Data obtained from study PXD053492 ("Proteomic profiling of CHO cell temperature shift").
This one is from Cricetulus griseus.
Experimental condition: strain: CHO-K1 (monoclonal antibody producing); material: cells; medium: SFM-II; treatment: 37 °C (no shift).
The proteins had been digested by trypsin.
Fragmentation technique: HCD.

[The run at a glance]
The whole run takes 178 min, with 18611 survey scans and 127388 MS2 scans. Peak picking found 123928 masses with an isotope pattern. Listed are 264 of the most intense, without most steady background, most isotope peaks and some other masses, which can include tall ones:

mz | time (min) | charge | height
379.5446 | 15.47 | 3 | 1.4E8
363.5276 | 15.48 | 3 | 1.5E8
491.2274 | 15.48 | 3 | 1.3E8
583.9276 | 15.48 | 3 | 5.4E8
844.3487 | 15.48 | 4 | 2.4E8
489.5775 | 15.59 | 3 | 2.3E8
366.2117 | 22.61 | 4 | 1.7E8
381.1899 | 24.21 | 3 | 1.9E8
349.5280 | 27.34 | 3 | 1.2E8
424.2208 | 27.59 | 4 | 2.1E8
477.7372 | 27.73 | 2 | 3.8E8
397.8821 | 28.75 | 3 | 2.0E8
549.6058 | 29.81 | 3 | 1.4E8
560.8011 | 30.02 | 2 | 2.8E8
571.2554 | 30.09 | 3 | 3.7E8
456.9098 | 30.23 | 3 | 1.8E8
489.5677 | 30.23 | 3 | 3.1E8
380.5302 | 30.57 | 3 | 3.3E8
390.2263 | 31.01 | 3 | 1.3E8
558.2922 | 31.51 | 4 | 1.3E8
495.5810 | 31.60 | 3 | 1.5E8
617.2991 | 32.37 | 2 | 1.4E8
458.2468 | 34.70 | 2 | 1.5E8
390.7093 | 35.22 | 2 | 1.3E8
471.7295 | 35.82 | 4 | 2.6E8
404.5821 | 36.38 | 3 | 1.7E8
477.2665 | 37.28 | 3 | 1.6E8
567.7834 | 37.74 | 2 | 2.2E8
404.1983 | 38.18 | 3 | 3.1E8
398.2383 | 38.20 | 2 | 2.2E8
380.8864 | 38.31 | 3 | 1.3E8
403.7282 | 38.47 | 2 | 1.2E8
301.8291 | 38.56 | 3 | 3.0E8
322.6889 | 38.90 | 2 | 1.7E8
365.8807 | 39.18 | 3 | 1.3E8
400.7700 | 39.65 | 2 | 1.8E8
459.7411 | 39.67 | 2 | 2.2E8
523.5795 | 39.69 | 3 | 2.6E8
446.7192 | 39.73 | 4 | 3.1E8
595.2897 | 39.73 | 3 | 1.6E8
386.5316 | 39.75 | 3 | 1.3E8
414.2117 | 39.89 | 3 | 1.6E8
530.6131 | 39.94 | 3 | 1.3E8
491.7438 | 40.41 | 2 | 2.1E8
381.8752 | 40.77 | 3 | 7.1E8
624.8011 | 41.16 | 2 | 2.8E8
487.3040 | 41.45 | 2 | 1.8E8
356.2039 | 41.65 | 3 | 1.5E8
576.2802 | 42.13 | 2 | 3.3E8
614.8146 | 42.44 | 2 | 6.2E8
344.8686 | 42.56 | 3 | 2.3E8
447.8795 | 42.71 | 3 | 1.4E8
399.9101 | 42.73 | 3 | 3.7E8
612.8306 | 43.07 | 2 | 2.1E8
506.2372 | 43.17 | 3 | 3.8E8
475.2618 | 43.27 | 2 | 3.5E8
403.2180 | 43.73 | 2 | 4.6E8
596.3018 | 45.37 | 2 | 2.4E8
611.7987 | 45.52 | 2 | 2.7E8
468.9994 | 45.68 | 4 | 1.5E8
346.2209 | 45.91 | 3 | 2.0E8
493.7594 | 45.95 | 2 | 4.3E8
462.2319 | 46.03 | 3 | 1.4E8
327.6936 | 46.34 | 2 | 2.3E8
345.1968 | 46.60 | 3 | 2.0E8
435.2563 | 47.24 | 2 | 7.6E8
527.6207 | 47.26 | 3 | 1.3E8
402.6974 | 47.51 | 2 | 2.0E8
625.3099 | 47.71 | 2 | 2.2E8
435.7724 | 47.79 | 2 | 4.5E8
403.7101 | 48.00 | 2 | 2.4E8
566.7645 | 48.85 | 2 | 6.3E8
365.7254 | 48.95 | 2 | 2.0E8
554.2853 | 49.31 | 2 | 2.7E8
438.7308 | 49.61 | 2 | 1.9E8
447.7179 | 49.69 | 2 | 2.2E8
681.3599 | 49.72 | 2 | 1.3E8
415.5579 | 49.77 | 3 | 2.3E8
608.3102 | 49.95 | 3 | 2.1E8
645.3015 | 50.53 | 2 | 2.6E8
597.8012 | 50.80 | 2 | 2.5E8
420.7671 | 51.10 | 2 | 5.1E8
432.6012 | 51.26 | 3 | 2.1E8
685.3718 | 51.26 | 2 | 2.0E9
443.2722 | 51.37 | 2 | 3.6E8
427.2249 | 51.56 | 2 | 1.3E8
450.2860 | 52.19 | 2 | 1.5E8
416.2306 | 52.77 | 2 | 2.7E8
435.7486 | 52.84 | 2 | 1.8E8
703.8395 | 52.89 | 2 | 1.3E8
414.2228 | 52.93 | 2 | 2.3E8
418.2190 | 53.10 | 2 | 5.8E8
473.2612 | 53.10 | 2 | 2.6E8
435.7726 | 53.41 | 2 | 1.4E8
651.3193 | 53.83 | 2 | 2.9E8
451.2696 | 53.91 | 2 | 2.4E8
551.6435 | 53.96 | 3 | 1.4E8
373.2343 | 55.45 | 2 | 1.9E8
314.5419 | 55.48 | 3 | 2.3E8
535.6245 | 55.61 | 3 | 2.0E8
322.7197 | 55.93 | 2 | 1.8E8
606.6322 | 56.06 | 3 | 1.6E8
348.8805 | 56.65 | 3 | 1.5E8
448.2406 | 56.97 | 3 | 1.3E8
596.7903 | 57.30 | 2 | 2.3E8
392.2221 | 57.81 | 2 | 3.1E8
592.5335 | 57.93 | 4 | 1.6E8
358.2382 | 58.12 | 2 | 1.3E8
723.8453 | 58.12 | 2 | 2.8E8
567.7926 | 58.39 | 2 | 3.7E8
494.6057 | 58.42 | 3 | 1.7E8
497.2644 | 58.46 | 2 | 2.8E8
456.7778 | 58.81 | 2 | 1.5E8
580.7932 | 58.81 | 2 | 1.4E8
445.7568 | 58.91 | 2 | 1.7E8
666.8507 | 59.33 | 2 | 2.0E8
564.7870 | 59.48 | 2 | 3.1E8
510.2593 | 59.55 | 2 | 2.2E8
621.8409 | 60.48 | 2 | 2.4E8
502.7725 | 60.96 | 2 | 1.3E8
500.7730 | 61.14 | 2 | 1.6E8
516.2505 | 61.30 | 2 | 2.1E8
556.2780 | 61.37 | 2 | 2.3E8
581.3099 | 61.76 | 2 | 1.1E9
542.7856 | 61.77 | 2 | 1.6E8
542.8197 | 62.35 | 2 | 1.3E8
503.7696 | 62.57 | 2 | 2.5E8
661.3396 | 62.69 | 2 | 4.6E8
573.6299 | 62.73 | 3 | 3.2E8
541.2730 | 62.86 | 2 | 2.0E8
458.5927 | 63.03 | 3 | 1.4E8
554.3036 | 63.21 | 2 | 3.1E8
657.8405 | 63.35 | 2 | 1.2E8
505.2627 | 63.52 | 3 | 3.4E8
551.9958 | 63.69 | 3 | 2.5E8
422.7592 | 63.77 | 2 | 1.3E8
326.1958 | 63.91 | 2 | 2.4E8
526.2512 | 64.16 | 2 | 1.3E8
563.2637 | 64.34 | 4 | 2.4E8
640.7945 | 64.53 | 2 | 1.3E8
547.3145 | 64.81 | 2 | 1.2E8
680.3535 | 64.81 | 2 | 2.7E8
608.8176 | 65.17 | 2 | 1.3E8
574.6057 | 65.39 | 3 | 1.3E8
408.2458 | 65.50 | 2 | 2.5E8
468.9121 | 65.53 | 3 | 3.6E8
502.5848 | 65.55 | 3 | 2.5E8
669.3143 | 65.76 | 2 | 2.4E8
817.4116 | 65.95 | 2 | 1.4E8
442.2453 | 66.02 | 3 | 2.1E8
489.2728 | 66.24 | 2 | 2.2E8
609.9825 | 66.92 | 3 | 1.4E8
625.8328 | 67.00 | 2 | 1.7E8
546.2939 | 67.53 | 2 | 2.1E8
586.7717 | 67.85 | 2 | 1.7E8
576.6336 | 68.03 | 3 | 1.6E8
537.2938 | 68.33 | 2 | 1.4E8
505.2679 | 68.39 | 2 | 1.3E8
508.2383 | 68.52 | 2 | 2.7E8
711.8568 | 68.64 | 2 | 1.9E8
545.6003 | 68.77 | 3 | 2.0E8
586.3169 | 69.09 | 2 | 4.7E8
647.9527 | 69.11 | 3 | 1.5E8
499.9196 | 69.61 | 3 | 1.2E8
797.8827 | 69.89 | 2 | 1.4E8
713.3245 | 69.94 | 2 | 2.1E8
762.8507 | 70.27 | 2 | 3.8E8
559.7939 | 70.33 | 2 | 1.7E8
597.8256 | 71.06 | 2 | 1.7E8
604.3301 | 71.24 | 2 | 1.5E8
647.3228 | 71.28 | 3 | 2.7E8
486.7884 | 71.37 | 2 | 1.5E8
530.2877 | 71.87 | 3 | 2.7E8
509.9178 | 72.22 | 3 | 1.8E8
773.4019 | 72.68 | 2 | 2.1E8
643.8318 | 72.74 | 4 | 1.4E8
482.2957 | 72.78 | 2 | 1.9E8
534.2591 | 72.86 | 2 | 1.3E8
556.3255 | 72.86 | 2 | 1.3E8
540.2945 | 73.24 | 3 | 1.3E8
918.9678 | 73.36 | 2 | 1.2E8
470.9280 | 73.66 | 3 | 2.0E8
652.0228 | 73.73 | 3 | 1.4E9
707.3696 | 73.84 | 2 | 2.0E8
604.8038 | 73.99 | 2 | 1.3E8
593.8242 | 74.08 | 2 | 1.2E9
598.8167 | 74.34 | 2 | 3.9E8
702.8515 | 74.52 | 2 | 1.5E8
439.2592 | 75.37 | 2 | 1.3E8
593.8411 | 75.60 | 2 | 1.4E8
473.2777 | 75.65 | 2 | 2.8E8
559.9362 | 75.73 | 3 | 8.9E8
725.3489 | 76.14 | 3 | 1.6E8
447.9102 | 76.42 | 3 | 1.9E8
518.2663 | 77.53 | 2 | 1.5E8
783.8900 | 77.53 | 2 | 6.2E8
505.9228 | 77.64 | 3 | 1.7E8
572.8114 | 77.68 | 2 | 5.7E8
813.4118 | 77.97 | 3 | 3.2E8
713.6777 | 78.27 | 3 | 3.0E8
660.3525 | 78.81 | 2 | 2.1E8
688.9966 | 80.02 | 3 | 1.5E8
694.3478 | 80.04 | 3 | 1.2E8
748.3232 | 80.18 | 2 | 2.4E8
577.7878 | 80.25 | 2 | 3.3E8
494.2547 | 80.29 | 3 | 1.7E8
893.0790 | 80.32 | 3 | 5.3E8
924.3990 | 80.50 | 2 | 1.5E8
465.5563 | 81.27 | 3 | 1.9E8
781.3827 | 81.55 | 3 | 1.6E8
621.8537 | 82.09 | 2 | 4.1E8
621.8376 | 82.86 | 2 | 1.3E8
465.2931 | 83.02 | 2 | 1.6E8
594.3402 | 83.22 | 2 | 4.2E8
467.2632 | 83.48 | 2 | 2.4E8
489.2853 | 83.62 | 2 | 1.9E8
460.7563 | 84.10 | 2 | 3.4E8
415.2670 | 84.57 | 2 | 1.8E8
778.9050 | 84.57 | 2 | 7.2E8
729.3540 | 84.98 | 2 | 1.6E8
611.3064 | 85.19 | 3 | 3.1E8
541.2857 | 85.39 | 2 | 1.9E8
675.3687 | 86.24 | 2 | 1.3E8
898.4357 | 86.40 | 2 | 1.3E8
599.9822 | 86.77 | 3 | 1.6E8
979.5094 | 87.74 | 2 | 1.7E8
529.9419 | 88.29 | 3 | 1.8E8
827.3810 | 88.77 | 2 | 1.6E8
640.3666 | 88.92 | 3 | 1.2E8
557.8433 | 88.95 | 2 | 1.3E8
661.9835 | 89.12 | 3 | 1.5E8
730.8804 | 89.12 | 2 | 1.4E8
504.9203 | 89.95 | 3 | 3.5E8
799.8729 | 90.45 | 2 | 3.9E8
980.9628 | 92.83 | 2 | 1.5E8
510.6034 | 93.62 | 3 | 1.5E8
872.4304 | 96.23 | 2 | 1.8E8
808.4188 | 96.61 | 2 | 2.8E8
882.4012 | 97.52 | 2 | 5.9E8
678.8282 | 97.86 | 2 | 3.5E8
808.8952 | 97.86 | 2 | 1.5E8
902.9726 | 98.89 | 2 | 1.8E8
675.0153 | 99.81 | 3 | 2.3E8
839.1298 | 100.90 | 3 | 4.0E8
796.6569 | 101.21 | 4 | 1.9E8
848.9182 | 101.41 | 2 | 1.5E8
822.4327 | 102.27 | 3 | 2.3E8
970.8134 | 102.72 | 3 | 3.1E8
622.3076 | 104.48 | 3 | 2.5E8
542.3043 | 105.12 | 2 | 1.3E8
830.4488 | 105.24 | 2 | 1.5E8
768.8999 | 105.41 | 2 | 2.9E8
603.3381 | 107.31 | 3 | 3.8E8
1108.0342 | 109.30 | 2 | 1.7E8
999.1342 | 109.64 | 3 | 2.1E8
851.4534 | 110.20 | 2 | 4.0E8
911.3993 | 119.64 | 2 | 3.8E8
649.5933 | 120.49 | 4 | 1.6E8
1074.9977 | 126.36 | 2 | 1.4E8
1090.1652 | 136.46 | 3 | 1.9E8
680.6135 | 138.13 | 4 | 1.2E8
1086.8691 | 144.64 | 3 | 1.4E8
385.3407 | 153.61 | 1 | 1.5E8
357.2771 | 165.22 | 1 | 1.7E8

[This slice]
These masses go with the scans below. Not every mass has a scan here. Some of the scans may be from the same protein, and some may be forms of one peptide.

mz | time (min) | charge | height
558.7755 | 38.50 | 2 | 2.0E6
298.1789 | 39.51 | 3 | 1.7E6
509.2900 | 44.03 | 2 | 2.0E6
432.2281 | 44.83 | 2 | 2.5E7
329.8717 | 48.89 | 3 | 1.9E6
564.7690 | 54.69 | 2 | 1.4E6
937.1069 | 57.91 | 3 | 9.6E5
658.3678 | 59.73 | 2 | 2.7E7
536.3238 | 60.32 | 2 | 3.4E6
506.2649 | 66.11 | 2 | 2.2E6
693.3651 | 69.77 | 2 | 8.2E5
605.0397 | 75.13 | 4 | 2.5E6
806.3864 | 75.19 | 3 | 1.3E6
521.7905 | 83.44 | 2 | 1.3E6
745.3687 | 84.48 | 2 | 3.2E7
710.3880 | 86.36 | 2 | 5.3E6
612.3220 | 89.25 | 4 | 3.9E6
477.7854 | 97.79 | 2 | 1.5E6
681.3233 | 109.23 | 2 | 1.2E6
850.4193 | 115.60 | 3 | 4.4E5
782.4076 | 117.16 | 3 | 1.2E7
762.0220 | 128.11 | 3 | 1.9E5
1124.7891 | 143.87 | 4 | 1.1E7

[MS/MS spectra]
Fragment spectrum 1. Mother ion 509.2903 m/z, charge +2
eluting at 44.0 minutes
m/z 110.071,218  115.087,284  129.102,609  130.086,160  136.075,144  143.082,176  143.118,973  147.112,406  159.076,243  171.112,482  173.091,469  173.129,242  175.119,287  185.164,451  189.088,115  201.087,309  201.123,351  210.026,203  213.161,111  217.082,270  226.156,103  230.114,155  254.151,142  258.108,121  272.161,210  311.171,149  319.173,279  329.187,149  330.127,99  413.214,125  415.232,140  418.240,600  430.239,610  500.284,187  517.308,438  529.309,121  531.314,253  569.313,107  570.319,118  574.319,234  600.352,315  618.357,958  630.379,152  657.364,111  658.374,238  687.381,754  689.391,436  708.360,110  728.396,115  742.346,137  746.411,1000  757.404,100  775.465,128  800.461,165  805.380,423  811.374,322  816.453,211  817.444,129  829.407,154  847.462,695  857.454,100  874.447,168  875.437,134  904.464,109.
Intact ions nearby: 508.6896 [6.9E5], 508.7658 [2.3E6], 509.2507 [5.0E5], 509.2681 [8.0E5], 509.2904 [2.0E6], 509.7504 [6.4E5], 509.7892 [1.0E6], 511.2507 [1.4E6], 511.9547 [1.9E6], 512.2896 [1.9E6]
Explained peaks: y1 +R = 175.119 | y3 +SG = 319.173 | y4 +V = 418.240 | y5 +V = 517.308 | y6 +T = 618.357 | y7 +A = 689.391 | y8 +G = 746.411 | y9 +T = 847.462 | b2 +GL = 171.112 | b3 +T = 272.161 | b4 +G = 329.187 | y6-H2O = 600.352 | y8-H2O = 728.396 | y9-H2O++ = 415.232 | b3-H2O = 254.151 | b4-H2O = 311.171 | a2 = 143.118 | parent-H2O++ = 500.284 | internal-TG = 159.076 | internal-AT = 173.091 | internal-TV-CO = 173.129 | internal-TV = 201.123 | internal-TGA = 230.114
Sequences that fit: {"GLTGATVVSGR": "high"}
From: Pleckstrin homology-like domain family B member 1 (Phldb1, A0A8C2N012)
Likely co-fragmented peptide: TDLSAVPASR (2+), giving b2 = 217.082 | y4 = 430.239 | y5 = 529.309 | y7 = 687.381 | y8 = 800.461

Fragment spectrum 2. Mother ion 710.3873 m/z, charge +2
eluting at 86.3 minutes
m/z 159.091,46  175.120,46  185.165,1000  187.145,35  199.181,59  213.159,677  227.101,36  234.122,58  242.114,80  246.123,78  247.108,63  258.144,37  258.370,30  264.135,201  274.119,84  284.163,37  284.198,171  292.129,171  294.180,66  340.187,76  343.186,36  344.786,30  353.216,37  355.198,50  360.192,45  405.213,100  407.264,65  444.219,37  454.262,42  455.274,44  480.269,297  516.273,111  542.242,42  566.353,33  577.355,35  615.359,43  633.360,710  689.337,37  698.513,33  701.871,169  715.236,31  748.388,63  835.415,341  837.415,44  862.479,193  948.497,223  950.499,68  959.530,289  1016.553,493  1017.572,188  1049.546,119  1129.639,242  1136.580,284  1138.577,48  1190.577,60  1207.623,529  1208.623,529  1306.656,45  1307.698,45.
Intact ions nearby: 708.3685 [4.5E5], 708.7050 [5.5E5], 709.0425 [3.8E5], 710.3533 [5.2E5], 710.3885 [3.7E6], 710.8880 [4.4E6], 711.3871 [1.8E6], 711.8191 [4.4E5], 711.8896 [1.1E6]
Explained peaks: y2 +FK = 294.180 | y3 +L = 407.264 | y5 +PE = 633.360 | y6 +D = 748.388 | y7 +S = 835.415 | y8 +L = 948.497 | y9 +T = 1049.546 | y10 +S = 1136.580 | y11 +A = 1207.623 | b2 +IV = 213.159 | b3 +A = 284.198 | y9-H2O++ = 516.273 | y11-NH3 = 1190.577 | b4-H2O = 353.216 | b5-H2O = 454.262 | a2 = 185.165 | parent-NH3++ = 701.871 | internal-PE = 227.101 | internal-VAS = 258.144 | internal-PEL = 340.187 | y11 isotope = 1208.623
Sequences that fit: {"IVASTLSDPELFK": "very high"}
From: Aspartate aminotransferase (Got1, G3GZZ0)
Likely co-fragmented peptide: QYIGPPSTAAIFR (2+), giving y1 = 175.120 | b2 = 292.129 | b3 = 405.213 | y8 = 862.479 | y9 = 959.530 | y10 = 1016.553 | y11 = 1129.639

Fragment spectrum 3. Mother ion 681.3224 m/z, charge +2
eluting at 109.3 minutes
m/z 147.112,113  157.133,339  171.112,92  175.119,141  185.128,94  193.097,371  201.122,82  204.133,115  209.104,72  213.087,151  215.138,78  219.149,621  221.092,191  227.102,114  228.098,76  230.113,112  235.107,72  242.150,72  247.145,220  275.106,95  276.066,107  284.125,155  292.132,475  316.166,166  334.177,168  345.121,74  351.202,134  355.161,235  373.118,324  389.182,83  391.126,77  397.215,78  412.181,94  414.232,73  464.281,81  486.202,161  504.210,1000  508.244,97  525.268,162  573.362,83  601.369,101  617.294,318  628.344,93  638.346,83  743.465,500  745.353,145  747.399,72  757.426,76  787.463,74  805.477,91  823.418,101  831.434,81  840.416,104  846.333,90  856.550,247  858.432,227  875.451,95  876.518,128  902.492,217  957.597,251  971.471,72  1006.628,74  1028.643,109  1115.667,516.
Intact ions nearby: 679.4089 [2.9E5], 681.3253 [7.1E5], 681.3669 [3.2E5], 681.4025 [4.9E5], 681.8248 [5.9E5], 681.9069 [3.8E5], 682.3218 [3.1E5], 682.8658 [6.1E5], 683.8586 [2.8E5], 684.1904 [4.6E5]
Explained peaks: y2 +C[+57.0215]L = 292.132 | y4 +PD = 504.210 | b2 +GY = 221.092 | b3 +L = 334.177 | b6 +GPE = 617.294 | b7 +Q = 745.353 | b8 +L = 858.432 | y4-H2O = 486.202 | b3-H2O = 316.166 | b8-H2O = 840.416 | a2 = 193.097 | internal-GPE = 284.125 | internal-PEQ = 355.161 | internal-PDC[+57.0215] = 373.118 | internal-GPEQ = 412.181
Sequences that fit: {"GYLGPEQLPDC[+57.0215]L": "very high"}
From: Malate dehydrogenase (Mdh2, A0A8C2MYN1)

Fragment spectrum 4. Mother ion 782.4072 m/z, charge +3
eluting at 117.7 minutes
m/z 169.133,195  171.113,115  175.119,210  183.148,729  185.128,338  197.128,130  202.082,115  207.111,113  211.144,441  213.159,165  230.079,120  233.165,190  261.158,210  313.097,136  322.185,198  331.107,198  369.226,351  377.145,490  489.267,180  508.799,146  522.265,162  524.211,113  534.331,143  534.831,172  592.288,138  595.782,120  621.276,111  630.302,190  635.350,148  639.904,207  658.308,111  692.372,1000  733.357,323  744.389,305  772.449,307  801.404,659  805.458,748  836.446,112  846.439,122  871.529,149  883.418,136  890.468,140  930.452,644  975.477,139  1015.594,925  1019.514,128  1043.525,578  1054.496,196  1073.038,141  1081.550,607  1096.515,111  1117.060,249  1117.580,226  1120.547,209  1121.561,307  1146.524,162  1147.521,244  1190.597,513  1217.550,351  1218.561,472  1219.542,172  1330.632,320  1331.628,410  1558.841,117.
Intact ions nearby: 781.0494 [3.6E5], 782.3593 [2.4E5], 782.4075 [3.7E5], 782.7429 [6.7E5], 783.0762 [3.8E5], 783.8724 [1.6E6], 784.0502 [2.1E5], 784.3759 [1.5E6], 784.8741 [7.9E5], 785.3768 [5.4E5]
Explained peaks: y1 +R = 175.119 | y2 +F = 322.185 | y4 +AE = 522.265 | y5 +L = 635.350 | y6 +G = 692.372 | y7 +L = 805.458 | y9 +PI = 1015.594 | y14++ = 836.446 | b2 +IA = 185.128 | b11 = 1217.550 | b12 +L = 1330.632 | b11 isotope = 1218.561 | b12 isotope = 1331.628
Sequences that fit: {"IASDSSLNHEYLPILGLAEFR": "very high"}
From: Aspartate aminotransferase (Got1, G3GZZ0)

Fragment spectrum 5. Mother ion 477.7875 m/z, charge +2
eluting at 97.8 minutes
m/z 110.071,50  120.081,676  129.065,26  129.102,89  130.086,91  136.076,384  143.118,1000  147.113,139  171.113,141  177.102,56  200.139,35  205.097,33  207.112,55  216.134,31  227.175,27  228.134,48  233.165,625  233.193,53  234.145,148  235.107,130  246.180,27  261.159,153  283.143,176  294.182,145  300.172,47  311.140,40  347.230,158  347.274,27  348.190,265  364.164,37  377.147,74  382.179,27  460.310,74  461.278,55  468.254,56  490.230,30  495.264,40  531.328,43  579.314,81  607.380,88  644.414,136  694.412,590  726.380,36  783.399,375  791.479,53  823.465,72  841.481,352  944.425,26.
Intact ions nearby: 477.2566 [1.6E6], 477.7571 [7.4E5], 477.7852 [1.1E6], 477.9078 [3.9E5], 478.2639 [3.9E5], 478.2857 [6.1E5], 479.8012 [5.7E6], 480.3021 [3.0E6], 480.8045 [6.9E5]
Explained peaks: y1 +K = 147.113 | y2 +S = 234.145 | y3 +L = 347.230 | y4 +L = 460.310 | y5 +F = 607.380 | y6 +S = 694.412 | y7 +F = 841.481 | b2 +IF = 261.159 | b3 +S = 348.190 | b4 +F = 495.264 | y1-H2O = 129.102 | y1-NH3 = 130.086 | y2-H2O = 216.134 | y7-H2O = 823.465 | a2 = 233.165 | internal-FS-CO = 207.112 | internal-LL = 227.175 | internal-FS = 235.107 | internal-FSF-H2O = 364.164 | internal-FSF = 382.179 | internal-SFLL = 461.278 | Imm-F = 120.081
Sequences that fit: {"IFSFLLSK": "very high"}
From: Exportin-5 (Xpo5, G3HYU7)
Likely co-fragmented peptide: GIGFGDIFK (2+), giving b2 = 171.113 | b3 = 228.134 | y2 = 294.182 | y5 = 579.314 | y6 = 726.380 | y7 = 783.399

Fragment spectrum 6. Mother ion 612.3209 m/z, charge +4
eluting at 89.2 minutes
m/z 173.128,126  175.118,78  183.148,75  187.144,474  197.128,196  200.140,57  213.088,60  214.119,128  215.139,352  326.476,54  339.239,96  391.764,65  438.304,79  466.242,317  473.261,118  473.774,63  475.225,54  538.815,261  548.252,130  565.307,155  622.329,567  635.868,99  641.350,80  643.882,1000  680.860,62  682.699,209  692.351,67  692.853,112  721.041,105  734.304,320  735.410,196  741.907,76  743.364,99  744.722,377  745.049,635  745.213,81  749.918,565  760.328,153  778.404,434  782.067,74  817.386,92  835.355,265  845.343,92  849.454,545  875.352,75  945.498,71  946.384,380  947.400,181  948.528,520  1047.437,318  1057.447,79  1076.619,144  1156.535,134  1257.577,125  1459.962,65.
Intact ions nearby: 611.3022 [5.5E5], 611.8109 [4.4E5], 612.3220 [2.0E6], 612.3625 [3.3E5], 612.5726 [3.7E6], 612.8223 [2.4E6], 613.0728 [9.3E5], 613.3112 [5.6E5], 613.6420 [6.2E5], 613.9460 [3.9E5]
Explained peaks: y1 +R = 175.118 | y4 +GAY = 466.242 | y5 +V = 565.307 | y6 +G = 622.329 | y7 +L = 735.410 | y8 +N = 849.454 | y9 +V = 948.528 | y10 +K = 1076.619 | y10++ = 538.815 | y12++ +PL = 643.882 | y14++ +PD = 749.918 | y18+++ = 682.699 | y19+++ +D = 721.041 | y20+++ +A = 744.722 | y21+++ +T = 778.404 | b2 +LT = 215.139 | b11 = 1257.577 | b2-H2O = 197.128 | a2 = 187.144 | internal-DP = 213.088 | internal-VN = 214.119 | internal-PLK = 339.239 | internal-PLKV = 438.304
Sequences that fit: {"LTADFREDPDPLKVNLGVGAYR": "very high"}
From: Aspartate aminotransferase (Got1, G3GZZ0)

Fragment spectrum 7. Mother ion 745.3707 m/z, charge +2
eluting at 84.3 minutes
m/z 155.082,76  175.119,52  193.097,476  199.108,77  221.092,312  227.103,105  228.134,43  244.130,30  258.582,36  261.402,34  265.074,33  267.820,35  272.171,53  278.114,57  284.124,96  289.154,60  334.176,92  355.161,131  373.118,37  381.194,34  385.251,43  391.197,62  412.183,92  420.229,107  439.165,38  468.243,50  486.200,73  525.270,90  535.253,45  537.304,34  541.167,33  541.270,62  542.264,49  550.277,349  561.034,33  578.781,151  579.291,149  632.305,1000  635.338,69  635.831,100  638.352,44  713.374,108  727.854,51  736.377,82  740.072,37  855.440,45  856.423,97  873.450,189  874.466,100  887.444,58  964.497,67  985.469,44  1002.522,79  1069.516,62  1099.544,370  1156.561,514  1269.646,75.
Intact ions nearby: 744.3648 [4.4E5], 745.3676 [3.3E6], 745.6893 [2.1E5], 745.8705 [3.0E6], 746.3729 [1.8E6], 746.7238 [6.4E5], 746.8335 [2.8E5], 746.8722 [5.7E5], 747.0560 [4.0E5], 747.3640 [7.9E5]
Relative to scan 3, the neutral mass is about 128.10 Da heavier. Recurring here: that scan's b2 and b3. Moved by the same mass: scan 3's y2 to 420.229 (y3 here), y4 to 632.305 (y5 here).
Explained peaks: y3 +C[+57.0215]LK = 420.229 | y4 +D = 535.253 | y5 +P = 632.305 | y7 +QL = 873.450 | y9 +PE = 1099.544 | y9++ = 550.277 | y10 +G = 1156.561 | y10++ = 578.781 | y11 +L = 1269.646 | b2 +GY = 221.092 | b3 +L = 334.176 | b4 +G = 391.197 | y7-H2O = 855.440 | y7-NH3 = 856.423 | y8-NH3 = 985.469 | y9-H2O++ = 541.270 | a2 = 193.097 | internal-GP = 155.082 | internal-PE-CO = 199.108 | internal-PE = 227.103 | internal-GPE = 284.124 | internal-PEQ = 355.161 | internal-PDC[+57.0215] = 373.118 | internal-GPEQ = 412.183 | internal-PEQL = 468.243 | internal-LPDC[+57.0215] = 486.200
Sequences that fit: {"GYLGPEQLPDC[+57.0215]LK": "very high"}
From: Malate dehydrogenase (Mdh2, A0A8C2MYN1)

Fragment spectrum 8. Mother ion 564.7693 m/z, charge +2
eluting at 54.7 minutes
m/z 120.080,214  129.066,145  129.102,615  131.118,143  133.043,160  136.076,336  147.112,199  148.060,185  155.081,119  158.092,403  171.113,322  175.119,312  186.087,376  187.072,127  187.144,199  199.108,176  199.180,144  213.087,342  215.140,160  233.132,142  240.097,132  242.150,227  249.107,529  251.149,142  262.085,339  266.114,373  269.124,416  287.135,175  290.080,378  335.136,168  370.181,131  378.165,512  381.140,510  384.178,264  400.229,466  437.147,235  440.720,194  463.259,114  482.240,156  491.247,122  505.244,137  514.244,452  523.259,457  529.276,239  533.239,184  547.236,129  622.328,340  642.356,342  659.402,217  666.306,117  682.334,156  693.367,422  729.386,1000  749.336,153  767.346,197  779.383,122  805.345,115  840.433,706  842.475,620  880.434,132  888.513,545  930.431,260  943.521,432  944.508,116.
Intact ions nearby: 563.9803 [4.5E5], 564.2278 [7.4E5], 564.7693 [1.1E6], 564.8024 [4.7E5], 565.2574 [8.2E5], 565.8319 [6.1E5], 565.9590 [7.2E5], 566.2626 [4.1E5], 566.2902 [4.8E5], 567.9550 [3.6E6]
Explained peaks: y1 +E = 148.060 | y2 +T = 249.107 | y8 = 930.431 | y9++ +P = 514.244 | b2 +TP = 199.108 | b7 = 767.346 | b7++ = 384.178 | b8 +I = 880.434 | b8++ = 440.720 | b9++ +T = 491.247 | y9-H2O++ = 505.244 | b7-H2O = 749.336 | b9-H2O++ = 482.240 | a2 = 171.113
Sequences that fit: {"TPGTWSHITE": "high"}
From: Aspartate aminotransferase (Got1, G3GZZ0)

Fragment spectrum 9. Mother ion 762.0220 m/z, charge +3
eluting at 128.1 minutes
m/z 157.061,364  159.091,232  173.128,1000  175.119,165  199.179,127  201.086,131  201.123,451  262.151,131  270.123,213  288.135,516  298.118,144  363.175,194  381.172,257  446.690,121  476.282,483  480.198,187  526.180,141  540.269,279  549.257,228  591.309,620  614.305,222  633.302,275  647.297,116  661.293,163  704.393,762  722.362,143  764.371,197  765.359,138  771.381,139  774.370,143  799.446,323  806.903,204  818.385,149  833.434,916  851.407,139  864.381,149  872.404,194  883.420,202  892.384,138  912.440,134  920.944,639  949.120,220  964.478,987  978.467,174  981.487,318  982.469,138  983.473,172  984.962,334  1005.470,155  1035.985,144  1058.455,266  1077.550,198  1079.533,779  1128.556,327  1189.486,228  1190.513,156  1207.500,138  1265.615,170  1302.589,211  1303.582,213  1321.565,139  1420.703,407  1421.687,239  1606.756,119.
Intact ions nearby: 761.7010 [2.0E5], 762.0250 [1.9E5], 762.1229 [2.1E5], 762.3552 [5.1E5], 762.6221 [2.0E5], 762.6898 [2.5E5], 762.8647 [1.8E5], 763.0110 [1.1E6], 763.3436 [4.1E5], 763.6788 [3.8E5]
Explained peaks: y1 +R = 175.119 | y2 +S = 262.151 | y4 +TL = 476.282 | y5 +D = 591.309 | y6 +L = 704.393 | y7 +E = 833.434 | y8 +M = 964.478 | y9 +L = 1077.550 | y13 = 1606.756 | y14++ +H = 872.404 | y16++ +PQ = 984.962 | b6 = 864.381 | b9 +PDM = 1207.500 | b2-H2O = 298.118 | b8-H2O = 1058.455 | b9-H2O = 1189.486 | a2 = 288.135 | internal-LS-CO = 173.128 | internal-LS = 201.123 | internal-PQH = 363.175 | internal-WPQH = 549.257 | Imm-W = 159.091
Sequences that fit: {"EWPQHWPDMLMELDTLSR": "very high"}
From: Exportin-5 (Xpo5, G3HYU7)

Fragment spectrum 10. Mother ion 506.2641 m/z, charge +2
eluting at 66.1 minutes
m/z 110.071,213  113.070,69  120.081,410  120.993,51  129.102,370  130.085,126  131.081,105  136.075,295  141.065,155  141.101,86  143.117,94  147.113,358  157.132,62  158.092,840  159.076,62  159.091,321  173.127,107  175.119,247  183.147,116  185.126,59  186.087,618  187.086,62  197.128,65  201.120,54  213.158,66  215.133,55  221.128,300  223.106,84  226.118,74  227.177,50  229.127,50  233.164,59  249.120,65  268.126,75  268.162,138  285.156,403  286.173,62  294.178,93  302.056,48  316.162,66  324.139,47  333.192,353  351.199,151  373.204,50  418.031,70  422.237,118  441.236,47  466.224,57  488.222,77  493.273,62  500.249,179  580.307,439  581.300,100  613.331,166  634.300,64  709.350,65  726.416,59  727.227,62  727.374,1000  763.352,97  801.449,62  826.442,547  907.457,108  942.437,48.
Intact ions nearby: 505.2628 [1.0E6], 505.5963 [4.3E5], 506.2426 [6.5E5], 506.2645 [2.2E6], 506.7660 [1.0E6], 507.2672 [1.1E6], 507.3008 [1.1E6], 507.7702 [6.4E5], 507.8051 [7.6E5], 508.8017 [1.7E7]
Explained peaks: y1 +K = 147.113 | y2 +F = 294.178 | y3 +G = 351.199 | y4 +A = 422.237 | y5 +A = 493.273 | y6 +S = 580.307 | y7 +F = 727.374 | y8 +V = 826.442 | b2 +NA = 186.087 | b3 +V = 285.156 | y1-H2O = 129.102 | y1-NH3 = 130.085 | y3-H2O = 333.192 | b3-NH3 = 268.126 | a2 = 158.092 | internal-SA-CO = 131.081 | internal-SA-H2O = 141.065 | internal-SA = 159.076 | Imm-F = 120.081
Sequences that fit: {"NAVFSAAGFK": "very high"}
From: Aspartate aminotransferase (Got1, G3GZZ0)

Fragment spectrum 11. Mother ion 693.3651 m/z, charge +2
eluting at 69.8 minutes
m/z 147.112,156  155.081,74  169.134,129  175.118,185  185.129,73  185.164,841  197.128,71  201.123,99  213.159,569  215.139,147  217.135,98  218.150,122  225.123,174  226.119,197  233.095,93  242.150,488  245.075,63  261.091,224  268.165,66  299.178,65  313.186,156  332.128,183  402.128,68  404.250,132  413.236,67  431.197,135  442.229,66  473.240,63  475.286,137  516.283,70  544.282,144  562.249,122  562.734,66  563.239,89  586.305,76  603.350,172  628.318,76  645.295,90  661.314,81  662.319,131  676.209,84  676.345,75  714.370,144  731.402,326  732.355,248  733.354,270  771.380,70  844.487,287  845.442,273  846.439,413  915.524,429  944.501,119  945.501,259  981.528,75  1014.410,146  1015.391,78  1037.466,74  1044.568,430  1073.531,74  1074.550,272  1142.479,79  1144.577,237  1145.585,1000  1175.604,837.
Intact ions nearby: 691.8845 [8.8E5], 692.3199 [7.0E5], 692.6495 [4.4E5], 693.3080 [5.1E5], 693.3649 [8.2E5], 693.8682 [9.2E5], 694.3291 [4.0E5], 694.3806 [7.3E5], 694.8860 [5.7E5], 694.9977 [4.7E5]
Explained peaks: y1 +R = 175.118 | y4 +EEE = 562.249 | y5 +V = 661.314 | y6 +A = 732.355 | y7 +L = 845.442 | y8 +V = 944.501 | y9 +E = 1073.531 | y10 +A = 1144.577 | b2 +LQ = 242.150 | b3 +A = 313.186 | b4 +E = 442.229 | y11-NH3++ = 628.318 | b2-NH3 = 225.123
Sequences that fit: {"LQAEVLAVEEER": "very high"}
From: Pleckstrin homology-like domain family B member 1 (Phldb1, A0A8C2N012)

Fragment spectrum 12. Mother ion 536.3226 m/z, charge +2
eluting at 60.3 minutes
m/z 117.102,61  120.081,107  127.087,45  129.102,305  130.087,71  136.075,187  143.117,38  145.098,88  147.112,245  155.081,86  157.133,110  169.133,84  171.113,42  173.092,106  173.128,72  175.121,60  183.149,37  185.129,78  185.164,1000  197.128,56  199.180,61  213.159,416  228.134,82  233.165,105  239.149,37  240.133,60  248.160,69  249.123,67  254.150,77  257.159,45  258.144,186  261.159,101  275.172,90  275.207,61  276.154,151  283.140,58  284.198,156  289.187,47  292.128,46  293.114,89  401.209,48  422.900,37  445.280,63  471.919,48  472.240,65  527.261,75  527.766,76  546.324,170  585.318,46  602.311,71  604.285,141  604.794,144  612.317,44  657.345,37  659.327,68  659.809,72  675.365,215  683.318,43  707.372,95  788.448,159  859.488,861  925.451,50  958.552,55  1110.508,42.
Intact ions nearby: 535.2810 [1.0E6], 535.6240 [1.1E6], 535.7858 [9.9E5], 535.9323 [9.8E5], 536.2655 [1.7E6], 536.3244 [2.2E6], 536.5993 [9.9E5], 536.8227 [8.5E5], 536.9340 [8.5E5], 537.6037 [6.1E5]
Explained peaks: y1 +K = 147.112 | y2 +Q = 275.172 | y4 +GI = 445.280 | y5 +T = 546.324 | y6 +E = 675.365 | y7 +L = 788.448 | y8 +A = 859.488 | y9 +V = 958.552 | b2 +LV = 213.159 | b3 +A = 284.198 | y1-H2O = 129.102 | y1-NH3 = 130.087 | y2-H2O = 257.159 | y2-NH3 = 258.144 | a2 = 185.164 | internal-VA-CO = 143.117 | internal-AL-CO = 157.133 | internal-VA = 171.113 | internal-AL = 185.129
Sequences that fit: {"LVALETGIQK": "very high"}
From: Pleckstrin homology-like domain family B member 1 (Phldb1, A0A8C2N012)

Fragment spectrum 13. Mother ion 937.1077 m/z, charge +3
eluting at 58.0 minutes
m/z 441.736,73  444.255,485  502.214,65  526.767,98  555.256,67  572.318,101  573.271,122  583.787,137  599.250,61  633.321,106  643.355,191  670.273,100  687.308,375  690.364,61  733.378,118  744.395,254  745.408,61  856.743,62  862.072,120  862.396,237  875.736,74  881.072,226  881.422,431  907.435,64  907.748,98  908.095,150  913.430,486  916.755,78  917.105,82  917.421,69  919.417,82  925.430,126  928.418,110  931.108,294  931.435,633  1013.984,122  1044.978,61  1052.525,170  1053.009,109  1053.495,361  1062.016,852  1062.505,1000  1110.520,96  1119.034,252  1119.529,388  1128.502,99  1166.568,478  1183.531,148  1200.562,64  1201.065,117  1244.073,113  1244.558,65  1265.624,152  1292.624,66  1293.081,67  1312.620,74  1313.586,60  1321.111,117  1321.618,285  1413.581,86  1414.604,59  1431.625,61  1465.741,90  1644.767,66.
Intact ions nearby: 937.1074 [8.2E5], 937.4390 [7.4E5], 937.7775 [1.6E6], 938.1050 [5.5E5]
Explained peaks: y4 = 444.255 | y5 +Q = 572.318 | y6 +A = 643.355 | y7 +T = 744.395 | y10 +GNH = 1052.525 | y10++ = 526.767 | y11 +N = 1166.568 | y11++ = 583.787 | y12 +V = 1265.624 | y12++ = 633.321 | y14 +SL = 1465.741 | y14++ = 733.378 | y21++ = 1062.016 | y22++ +N = 1119.034 | y23++ +Y = 1200.562 | y24++ +S = 1244.073 | y25++ +P = 1292.624 | y25+++ = 862.072 | y26++ +G = 1321.111 | y27+++ +P = 913.430 | b6 = 573.271 | b7 +N = 687.308 | b10 +PGS = 928.418 | b12 +AE = 1128.502 | b15 +SES = 1431.625 | b23++ = 1119.529 | b24++ +Q = 1183.531 | y21-H2O++ = 1053.009 | y21-NH3++ = 1053.495 | y26-NH3++ = 1312.620 | b6-H2O = 555.256 | b7-NH3 = 670.273 | b15-H2O = 1413.581 | b15-NH3 = 1414.604 | b23-H2O++ = 1110.520 | parent-H2O+++ = 931.108 | parent-NH3+++ = 931.435 | y23++ isotope = 1201.065 | y26++ isotope = 1321.618
Sequences that fit: {"APGPSYNPGSAESESLVNGNHTAQPATR": "very high"}
From: Pleckstrin homology-like domain family B member 1 (Phldb1, A0A8C2N012)

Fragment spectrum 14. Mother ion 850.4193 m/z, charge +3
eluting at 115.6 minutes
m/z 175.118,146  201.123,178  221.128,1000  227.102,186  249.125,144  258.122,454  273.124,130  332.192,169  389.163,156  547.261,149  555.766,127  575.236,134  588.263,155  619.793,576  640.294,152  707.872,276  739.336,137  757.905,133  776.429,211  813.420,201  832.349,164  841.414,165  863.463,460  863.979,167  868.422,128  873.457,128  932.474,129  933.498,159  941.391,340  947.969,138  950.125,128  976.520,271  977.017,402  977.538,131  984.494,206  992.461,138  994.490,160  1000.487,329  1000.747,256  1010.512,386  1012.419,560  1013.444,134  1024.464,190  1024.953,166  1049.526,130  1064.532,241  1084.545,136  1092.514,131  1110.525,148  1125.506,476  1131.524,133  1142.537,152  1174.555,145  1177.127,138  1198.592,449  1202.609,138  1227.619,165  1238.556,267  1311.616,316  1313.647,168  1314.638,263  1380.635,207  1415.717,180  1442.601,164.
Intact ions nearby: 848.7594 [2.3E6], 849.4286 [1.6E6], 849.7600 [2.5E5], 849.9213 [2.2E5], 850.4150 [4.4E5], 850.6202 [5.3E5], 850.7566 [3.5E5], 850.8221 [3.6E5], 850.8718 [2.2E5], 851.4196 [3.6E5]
Explained peaks: y7 = 776.429 | y8 +S = 863.463 | y9 +F = 1010.512 | y11 +GM = 1198.592 | b10 = 1110.525 | b10++ = 555.766 | b11 +Q = 1238.556 | b11++ = 619.793 | b10-H2O = 1092.514
Sequences that fit: {"TPGTWSHITEQIGMFSFTGLNPK": "high"}
From: Aspartate aminotransferase (Got1, G3GZZ0)

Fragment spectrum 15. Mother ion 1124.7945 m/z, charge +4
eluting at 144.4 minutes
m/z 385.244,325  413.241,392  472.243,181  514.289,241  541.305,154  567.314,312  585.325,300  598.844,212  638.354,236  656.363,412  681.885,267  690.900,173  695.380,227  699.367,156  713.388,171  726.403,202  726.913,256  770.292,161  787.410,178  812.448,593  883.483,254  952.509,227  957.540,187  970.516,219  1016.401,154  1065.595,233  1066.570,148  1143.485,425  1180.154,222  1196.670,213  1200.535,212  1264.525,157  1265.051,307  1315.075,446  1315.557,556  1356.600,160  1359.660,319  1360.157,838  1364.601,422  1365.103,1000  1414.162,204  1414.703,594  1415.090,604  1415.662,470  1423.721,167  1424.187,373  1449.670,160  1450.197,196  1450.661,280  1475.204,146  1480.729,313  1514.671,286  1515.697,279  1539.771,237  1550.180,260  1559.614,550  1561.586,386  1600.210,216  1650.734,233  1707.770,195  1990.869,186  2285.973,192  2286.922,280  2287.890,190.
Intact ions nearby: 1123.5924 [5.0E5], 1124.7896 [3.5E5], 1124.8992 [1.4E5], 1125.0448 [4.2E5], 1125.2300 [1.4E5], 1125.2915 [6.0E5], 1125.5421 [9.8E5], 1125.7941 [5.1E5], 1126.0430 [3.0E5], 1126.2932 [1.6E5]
Explained peaks: -
Sequences that fit: unassigned

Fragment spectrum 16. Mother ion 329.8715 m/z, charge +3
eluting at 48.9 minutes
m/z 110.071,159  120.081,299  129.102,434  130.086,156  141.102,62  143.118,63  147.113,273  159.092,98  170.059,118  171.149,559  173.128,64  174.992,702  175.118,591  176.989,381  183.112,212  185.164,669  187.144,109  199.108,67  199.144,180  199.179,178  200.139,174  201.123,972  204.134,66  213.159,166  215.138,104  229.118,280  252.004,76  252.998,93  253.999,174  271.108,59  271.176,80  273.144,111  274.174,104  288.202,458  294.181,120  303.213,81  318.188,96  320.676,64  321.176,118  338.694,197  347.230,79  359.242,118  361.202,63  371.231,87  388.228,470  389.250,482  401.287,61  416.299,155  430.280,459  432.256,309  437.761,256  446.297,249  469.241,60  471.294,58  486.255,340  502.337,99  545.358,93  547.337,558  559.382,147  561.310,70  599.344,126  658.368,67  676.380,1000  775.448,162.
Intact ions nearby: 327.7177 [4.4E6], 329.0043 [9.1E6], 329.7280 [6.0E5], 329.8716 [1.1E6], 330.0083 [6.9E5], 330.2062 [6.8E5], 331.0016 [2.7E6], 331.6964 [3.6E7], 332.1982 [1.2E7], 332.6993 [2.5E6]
Explained peaks: y1 +R = 175.118 | y2 +K = 303.213 | y3 +I = 416.299 | y4 +M = 547.337 | y4++ = 274.174 | y5 +E = 676.380 | y5++ = 338.694 | y6 +V = 775.448 | y6++ = 388.228 | y7++ +V = 437.761 | b2 +IV = 213.159 | y3-NH3++ = 200.139 | y5-H2O = 658.368 | a2 = 185.164
Sequences that fit: {"IVVEMIKR": "very high"}
From: Exportin-5 (Xpo5, G3HYU7)
Likely co-fragmented peptide: KLEDLTLR (3+), giving y2 = 288.202 | b3 = 371.231 | y3 = 389.250 | b4 = 486.255 | y4 = 502.337

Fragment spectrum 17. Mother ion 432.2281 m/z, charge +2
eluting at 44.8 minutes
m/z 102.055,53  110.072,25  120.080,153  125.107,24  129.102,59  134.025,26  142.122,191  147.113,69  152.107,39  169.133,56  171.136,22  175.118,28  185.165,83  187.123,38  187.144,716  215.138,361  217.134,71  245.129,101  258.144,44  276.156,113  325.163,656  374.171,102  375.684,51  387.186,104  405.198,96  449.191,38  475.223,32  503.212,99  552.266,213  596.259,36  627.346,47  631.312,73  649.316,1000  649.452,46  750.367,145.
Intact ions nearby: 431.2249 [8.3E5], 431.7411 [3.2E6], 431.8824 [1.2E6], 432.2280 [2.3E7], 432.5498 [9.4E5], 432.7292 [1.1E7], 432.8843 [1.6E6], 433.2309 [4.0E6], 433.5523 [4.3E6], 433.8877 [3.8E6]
Explained peaks: y1 +K = 147.113 | y2 +E = 276.156 | y3 +E = 405.198 | y4 +F = 552.266 | y5 +P = 649.316 | y5++ = 325.163 | y6 +T = 750.367 | y6++ = 375.684 | b2 +IT = 215.138 | y1-H2O = 129.102 | y2-H2O = 258.144 | y3-H2O = 387.186 | y5-H2O = 631.312 | a2 = 187.144 | internal-PF-CO = 217.134 | internal-PF = 245.129 | internal-PFE = 374.171 | internal-PFEE = 503.212 | Imm-E = 102.055 | Imm-F = 120.080
Sequences that fit: {"ITPFEEK": "very high"}
From: Malate dehydrogenase (Mdh2, A0A8C2MYN1)

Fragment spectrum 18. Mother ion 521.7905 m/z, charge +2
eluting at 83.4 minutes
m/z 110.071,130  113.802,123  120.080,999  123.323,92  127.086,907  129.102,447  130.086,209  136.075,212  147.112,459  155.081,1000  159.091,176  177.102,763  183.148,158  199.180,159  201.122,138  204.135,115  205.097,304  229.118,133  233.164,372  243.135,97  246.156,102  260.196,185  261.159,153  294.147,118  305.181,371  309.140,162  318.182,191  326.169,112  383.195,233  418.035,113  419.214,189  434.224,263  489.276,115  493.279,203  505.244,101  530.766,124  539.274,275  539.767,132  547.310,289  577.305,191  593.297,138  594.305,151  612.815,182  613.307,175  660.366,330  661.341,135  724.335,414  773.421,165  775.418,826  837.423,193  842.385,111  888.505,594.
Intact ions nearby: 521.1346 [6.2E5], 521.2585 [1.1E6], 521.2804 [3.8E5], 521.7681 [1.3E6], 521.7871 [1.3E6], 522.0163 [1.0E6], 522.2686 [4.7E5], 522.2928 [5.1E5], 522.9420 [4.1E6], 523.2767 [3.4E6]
Explained peaks: y1 +K = 147.112 | y2 +G = 204.135 | y3 +T = 305.181 | y4 +E = 434.224 | y5 +I = 547.310 | y7 +DL = 775.418 | y8 +L = 888.505 | y9++ +P = 493.279 | b2 +GP = 155.081 | b4 +LD = 383.195 | y1-H2O = 129.102 | y1-NH3 = 130.086 | a2 = 127.086 | internal-PLD = 326.169
Sequences that fit: {"GPLDLIETGK": "very high"}
From: Pleckstrin homology-like domain family B member 1 (Phldb1, A0A8C2N012)
Likely co-fragmented peptide: GFIMAEVM[+15.9949]K (2+), giving b2 = 205.097 | y2 = 294.147 | b3 = 318.182 | y5 = 593.297 | y6 = 724.335 | y7 = 837.423

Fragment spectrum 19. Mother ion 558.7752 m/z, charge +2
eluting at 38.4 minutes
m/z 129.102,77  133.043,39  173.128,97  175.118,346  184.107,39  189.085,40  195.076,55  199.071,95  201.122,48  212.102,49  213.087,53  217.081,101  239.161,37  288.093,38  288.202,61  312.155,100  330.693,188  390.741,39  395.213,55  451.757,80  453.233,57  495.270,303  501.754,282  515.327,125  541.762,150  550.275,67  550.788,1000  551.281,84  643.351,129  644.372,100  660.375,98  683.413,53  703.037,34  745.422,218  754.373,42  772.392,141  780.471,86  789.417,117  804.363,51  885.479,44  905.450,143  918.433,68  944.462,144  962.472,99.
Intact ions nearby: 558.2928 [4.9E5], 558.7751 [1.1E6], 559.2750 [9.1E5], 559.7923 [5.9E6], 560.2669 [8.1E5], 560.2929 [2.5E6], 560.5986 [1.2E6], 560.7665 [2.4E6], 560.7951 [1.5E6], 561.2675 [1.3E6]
Explained peaks: y1 +R = 175.118 | y2 +L = 288.202 | y4 +QV = 515.327 | y5 +E = 644.372 | y6 +T = 745.422 | y7 +C[+57.0215] = 905.450 | y7++ = 453.233 | y8++ +P = 501.754 | b2 +NP = 212.102 | b2-NH3 = 195.076 | a2 = 184.107 | Imm-C(cam) = 133.043
Sequences that fit: {"NPC[+57.0215]TEQVLR": "very high"}
From: Exportin-5 (Xpo5, G3HYU7)

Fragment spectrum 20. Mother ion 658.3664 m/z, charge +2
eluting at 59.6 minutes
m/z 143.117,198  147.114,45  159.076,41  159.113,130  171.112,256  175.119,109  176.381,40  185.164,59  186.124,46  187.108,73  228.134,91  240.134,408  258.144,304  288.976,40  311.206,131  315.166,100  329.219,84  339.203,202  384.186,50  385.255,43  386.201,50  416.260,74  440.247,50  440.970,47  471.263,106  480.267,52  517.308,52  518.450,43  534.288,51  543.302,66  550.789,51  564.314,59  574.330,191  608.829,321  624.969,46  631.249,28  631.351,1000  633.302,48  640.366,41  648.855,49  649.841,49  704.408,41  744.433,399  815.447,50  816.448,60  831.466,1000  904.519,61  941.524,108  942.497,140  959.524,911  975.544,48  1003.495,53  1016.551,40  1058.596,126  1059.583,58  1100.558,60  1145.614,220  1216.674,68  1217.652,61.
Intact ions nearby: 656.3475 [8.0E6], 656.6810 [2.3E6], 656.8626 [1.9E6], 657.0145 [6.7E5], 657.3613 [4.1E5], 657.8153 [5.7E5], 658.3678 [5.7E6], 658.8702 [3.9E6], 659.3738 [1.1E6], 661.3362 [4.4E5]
Explained peaks: y1 +R = 175.119 | y4 +GAL = 416.260 | y5 +T = 517.308 | y6 +G = 574.330 | y7 +G = 631.351 | y8 +L = 744.433 | y9 +S = 831.466 | y10 +Q = 959.524 | y10++ = 480.267 | y11 +V = 1058.596 | y12 +S = 1145.614 | y13++ +A = 608.829 | b2 +VA = 171.112 | b3 +S = 258.144 | y10-NH3 = 942.497 | y10-H2O++ = 471.263 | y12-H2O++ = 564.314 | b3-H2O = 240.134 | b4-H2O = 339.203 | a2 = 143.117 | internal-AS = 159.076 | internal-SV-CO = 159.113 | internal-SV = 187.108 | internal-VQ = 228.134 | internal-SVQ = 315.166 | internal-ASVQ = 386.201
Sequences that fit: {"VASVQSLGGTGALR": "very high"}
From: Aspartate aminotransferase (Got1, G3GZZ0)

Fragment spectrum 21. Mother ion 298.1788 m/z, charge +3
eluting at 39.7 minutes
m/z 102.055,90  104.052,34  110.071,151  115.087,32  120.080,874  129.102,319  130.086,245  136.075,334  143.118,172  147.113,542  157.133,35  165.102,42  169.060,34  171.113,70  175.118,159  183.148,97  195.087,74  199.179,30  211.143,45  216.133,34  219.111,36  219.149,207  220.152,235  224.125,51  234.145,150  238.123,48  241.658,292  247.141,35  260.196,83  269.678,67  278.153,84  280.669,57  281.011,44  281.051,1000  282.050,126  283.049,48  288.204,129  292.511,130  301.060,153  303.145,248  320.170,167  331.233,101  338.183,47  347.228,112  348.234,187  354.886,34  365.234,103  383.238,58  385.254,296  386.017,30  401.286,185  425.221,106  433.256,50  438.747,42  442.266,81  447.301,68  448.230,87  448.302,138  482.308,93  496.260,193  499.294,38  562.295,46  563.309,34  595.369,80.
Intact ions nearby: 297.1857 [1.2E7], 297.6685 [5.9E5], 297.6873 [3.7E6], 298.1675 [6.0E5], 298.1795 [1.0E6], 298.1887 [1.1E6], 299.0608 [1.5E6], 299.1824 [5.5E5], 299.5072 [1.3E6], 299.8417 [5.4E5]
Explained peaks: y1 +K = 147.113 | y2 +L = 260.196 | y3 +A = 331.233 | y6++ +RLE = 365.234 | b2 +YR = 320.170 | b3 +L = 433.256 | b4 +E = 562.295 | y1-H2O = 129.102 | y1-NH3 = 130.086 | y4-H2O = 442.266 | b2-NH3 = 303.145 | Imm-E = 102.055 | Imm-Y = 136.075
Sequences that fit: {"YRLEALK": "very high"}
From: Exportin-5 (Xpo5, G3HYU7)

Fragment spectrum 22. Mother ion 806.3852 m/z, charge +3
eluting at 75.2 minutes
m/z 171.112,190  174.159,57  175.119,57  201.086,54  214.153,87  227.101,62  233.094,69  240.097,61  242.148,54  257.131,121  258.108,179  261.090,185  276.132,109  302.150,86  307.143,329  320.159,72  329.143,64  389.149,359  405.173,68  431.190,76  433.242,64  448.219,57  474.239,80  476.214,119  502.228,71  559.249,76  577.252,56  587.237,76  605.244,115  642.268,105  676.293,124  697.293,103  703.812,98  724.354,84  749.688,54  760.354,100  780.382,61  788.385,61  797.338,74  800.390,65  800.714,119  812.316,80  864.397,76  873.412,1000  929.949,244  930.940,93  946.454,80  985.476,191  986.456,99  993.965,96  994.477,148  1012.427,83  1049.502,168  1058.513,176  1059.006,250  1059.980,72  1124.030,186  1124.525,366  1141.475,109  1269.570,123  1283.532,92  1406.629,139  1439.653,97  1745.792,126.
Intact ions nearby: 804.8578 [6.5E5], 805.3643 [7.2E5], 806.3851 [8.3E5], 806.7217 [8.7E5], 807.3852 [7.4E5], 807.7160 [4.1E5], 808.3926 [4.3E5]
Explained peaks: y2 +C[+57.0215]K = 307.143 | y5 +QFD = 697.293 | y6 +D = 812.316 | y8 +SL = 1012.427 | y9 +E = 1141.475 | y10 +K = 1269.570 | y11 +H = 1406.629 | y11++ = 703.812 | y12++ +I = 760.354 | y14 +PE = 1745.792 | y14++ = 873.412 | y15++ +I = 929.949 | y16++ +Q = 993.965 | y17++ +E = 1058.513 | y18++ +M = 1124.030 | b2 +AV = 171.112 | b3 +M = 302.150 | b4 +E = 431.190 | b5 +Q = 559.249 | y14-H2O++ = 864.397 | y16-NH3++ = 985.476 | y17-H2O++ = 1049.502 | b9-NH3 = 994.477 | parent-H2O+++ = 800.390 | parent-NH3+++ = 800.714 | internal-QI-CO = 214.153 | internal-PE = 227.101 | internal-ME-CO = 233.094 | internal-EQ-H2O = 240.097 | internal-QI = 242.148 | internal-EQ = 258.108 | internal-ME = 261.090 | internal-QF = 276.132 | internal-MEQ = 389.149 | internal-MEQI = 502.228 | y17++ isotope = 1059.006 | y18++ isotope = 1124.525
Sequences that fit: {"AVMEQIPEIHKESLDQFDC[+57.0215]K": "very high"}
From: Exportin-5 (Xpo5, G3HYU7)

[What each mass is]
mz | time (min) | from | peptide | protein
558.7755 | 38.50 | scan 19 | NPC[+57.0215]TEQVLR | Xpo5
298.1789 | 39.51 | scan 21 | YRLEALK | Xpo5
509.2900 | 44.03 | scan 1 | GLTGATVVSGR | Phldb1
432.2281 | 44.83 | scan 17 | ITPFEEK | Mdh2
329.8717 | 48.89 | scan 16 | IVVEMIKR | Xpo5
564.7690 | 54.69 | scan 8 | TPGTWSHITE | Got1
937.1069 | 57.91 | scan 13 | APGPSYNPGSAESESLVNGNHTAQPATR | Phldb1
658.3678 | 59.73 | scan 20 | VASVQSLGGTGALR | Got1
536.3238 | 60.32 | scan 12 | LVALETGIQK | Phldb1
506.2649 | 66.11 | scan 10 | NAVFSAAGFK | Got1
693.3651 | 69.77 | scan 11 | LQAEVLAVEEER | Phldb1
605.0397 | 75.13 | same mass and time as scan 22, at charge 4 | AVMEQIPEIHKESLDQFDC[+57.0215]K | Xpo5
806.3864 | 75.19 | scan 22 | AVMEQIPEIHKESLDQFDC[+57.0215]K | Xpo5
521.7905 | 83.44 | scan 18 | GPLDLIETGK | Phldb1
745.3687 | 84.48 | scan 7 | GYLGPEQLPDC[+57.0215]LK | Mdh2
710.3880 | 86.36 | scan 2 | IVASTLSDPELFK | Got1
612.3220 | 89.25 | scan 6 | LTADFREDPDPLKVNLGVGAYR | Got1
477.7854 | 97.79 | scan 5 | IFSFLLSK | Xpo5
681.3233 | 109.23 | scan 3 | GYLGPEQLPDC[+57.0215]L | Mdh2
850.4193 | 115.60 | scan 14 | TPGTWSHITEQIGMFSFTGLNPK | Got1
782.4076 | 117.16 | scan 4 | IASDSSLNHEYLPILGLAEFR | Got1
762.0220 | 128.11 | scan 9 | EWPQHWPDMLMELDTLSR | Xpo5
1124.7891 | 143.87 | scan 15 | not assigned | -

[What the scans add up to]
- Scans 1, 11, 12, 13 and 18: 5 peptides of Pleckstrin homology-like domain family B member 1 (Phldb1, A0A8C2N012). These scans cover residues 22-31, 151-178, 657-667, 713-724 and 784-793 of its 1449 residues.
- Scans 2, 4, 6, 8, 10, 14 and 20: 7 peptides of Aspartate aminotransferase (Got1, G3GZZ0). These scans cover residues 21-42, 61-81, 101-114, 145-154, 306-318 and 347-369 of its 413 residues.
- Scans 3, 7 and 17: 3 peptides of Malate dehydrogenase (Mdh2, A0A8C2MYN1). These scans cover residues 79-91 and 308-314 of its 338 residues.
- Scans 5, 9, 16, 19, 21 and 22: 6 peptides of Exportin-5 (Xpo5, G3HYU7). These scans cover residues 29-35, 119-144, 189-196, 763-771 and 1113-1132 of its 1204 residues.